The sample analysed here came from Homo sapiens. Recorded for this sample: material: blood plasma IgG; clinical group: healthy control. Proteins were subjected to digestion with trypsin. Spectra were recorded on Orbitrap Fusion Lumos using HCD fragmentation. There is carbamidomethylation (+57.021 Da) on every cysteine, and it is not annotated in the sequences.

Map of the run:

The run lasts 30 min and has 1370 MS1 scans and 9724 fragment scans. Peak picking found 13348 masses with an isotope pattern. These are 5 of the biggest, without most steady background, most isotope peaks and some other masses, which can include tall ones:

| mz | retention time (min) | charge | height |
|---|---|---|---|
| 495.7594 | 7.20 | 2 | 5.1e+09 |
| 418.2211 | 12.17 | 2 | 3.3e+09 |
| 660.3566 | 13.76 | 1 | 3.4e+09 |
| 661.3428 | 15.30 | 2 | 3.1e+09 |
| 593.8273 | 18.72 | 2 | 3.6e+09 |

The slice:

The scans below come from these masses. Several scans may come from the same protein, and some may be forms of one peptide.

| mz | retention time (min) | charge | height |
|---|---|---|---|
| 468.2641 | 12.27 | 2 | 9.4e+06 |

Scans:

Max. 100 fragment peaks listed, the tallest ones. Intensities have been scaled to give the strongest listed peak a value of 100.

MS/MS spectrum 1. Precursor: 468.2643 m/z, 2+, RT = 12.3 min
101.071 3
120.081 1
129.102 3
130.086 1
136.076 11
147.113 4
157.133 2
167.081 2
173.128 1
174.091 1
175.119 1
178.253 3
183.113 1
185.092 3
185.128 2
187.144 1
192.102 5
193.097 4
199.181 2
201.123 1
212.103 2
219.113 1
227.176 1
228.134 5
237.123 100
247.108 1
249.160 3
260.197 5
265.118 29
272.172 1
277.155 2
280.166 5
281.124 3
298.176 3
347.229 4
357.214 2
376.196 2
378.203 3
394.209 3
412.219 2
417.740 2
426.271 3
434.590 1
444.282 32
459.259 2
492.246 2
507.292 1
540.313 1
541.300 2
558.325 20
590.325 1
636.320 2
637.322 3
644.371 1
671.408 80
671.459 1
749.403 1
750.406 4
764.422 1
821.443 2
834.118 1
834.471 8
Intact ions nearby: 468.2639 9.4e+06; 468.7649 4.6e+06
Ion assignments: 444.28 -> y4 | 136.08 -> immonium Y | 260.20 -> y2 | 228.13 -> b2 | 347.23 -> y3 | 147.11 -> y1 | 426.27 -> y4-H2O | 129.10 -> y1-H2O | 459.26 -> parent-H2O 2+ | 492.25 -> b4 | 130.09 -> y1-NH3
Peptide call: INYTPSLK [99%]

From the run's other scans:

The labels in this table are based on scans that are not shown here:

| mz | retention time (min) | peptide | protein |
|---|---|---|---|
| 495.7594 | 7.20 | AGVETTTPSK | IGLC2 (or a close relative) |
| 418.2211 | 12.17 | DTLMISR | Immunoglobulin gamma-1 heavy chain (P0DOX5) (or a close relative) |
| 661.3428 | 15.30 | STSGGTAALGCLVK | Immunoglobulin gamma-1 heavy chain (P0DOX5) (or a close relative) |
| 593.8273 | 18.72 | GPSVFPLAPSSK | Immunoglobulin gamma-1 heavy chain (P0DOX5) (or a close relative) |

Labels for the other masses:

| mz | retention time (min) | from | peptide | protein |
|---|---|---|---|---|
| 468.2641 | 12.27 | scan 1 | INYTPSLK | - |
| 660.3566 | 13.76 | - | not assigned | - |